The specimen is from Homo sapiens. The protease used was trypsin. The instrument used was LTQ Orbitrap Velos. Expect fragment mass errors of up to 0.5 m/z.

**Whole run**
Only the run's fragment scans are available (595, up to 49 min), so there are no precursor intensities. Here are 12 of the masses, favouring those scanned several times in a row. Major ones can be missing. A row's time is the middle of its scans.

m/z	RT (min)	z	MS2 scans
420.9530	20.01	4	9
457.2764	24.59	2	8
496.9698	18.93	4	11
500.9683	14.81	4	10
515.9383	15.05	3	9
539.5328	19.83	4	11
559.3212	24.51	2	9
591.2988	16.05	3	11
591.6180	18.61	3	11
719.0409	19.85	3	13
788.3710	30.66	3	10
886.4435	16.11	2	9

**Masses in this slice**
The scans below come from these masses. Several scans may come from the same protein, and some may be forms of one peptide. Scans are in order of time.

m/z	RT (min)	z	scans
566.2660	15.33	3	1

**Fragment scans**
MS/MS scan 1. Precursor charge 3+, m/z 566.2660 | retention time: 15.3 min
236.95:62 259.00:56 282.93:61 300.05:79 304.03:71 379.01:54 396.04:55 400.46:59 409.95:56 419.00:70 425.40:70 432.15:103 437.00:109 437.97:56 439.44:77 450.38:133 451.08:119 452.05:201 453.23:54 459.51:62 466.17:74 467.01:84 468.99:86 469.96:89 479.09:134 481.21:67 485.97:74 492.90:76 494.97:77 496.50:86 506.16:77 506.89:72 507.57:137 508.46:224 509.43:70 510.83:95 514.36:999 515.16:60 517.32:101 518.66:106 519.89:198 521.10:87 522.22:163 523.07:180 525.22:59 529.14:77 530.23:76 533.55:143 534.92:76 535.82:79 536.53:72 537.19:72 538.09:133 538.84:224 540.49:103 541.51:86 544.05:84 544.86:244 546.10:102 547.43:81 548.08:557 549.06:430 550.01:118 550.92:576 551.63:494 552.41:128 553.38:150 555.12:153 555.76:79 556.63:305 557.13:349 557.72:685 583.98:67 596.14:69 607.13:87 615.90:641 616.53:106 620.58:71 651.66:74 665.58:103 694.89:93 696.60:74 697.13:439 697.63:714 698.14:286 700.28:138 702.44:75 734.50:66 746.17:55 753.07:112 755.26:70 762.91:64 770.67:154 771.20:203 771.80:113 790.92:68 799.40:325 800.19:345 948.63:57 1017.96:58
Proposed peptides: {"VGFYESDVM(ox)GRGHAR": 0.90, "VGFYESDVMGRGH(ox)AR": 0.05}
The site of the modification is ambiguous.
Ions assigned (top candidate):
304.03: b3
450.38: y8^2
523.07: b9^2
533.55: y14^3
550.92: y10^2 or b10^2
615.90: y11^2
697.63: y12^2
753.07: b14-18^2
771.20: y13^2
799.40: y14^2
800.19: y7

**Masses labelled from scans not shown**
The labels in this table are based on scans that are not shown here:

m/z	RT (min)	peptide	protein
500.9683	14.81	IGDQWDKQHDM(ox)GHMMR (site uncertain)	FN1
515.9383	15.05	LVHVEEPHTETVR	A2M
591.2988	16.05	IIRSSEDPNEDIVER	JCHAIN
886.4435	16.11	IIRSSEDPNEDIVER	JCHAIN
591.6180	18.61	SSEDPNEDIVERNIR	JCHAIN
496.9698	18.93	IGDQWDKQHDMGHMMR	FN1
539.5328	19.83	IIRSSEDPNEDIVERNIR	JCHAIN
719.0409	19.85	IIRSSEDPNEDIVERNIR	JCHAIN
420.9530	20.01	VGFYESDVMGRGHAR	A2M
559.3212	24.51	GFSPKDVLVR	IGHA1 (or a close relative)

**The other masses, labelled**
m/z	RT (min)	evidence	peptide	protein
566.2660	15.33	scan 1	VGFYESDVM(ox)GRGHAR (site uncertain)	A2M
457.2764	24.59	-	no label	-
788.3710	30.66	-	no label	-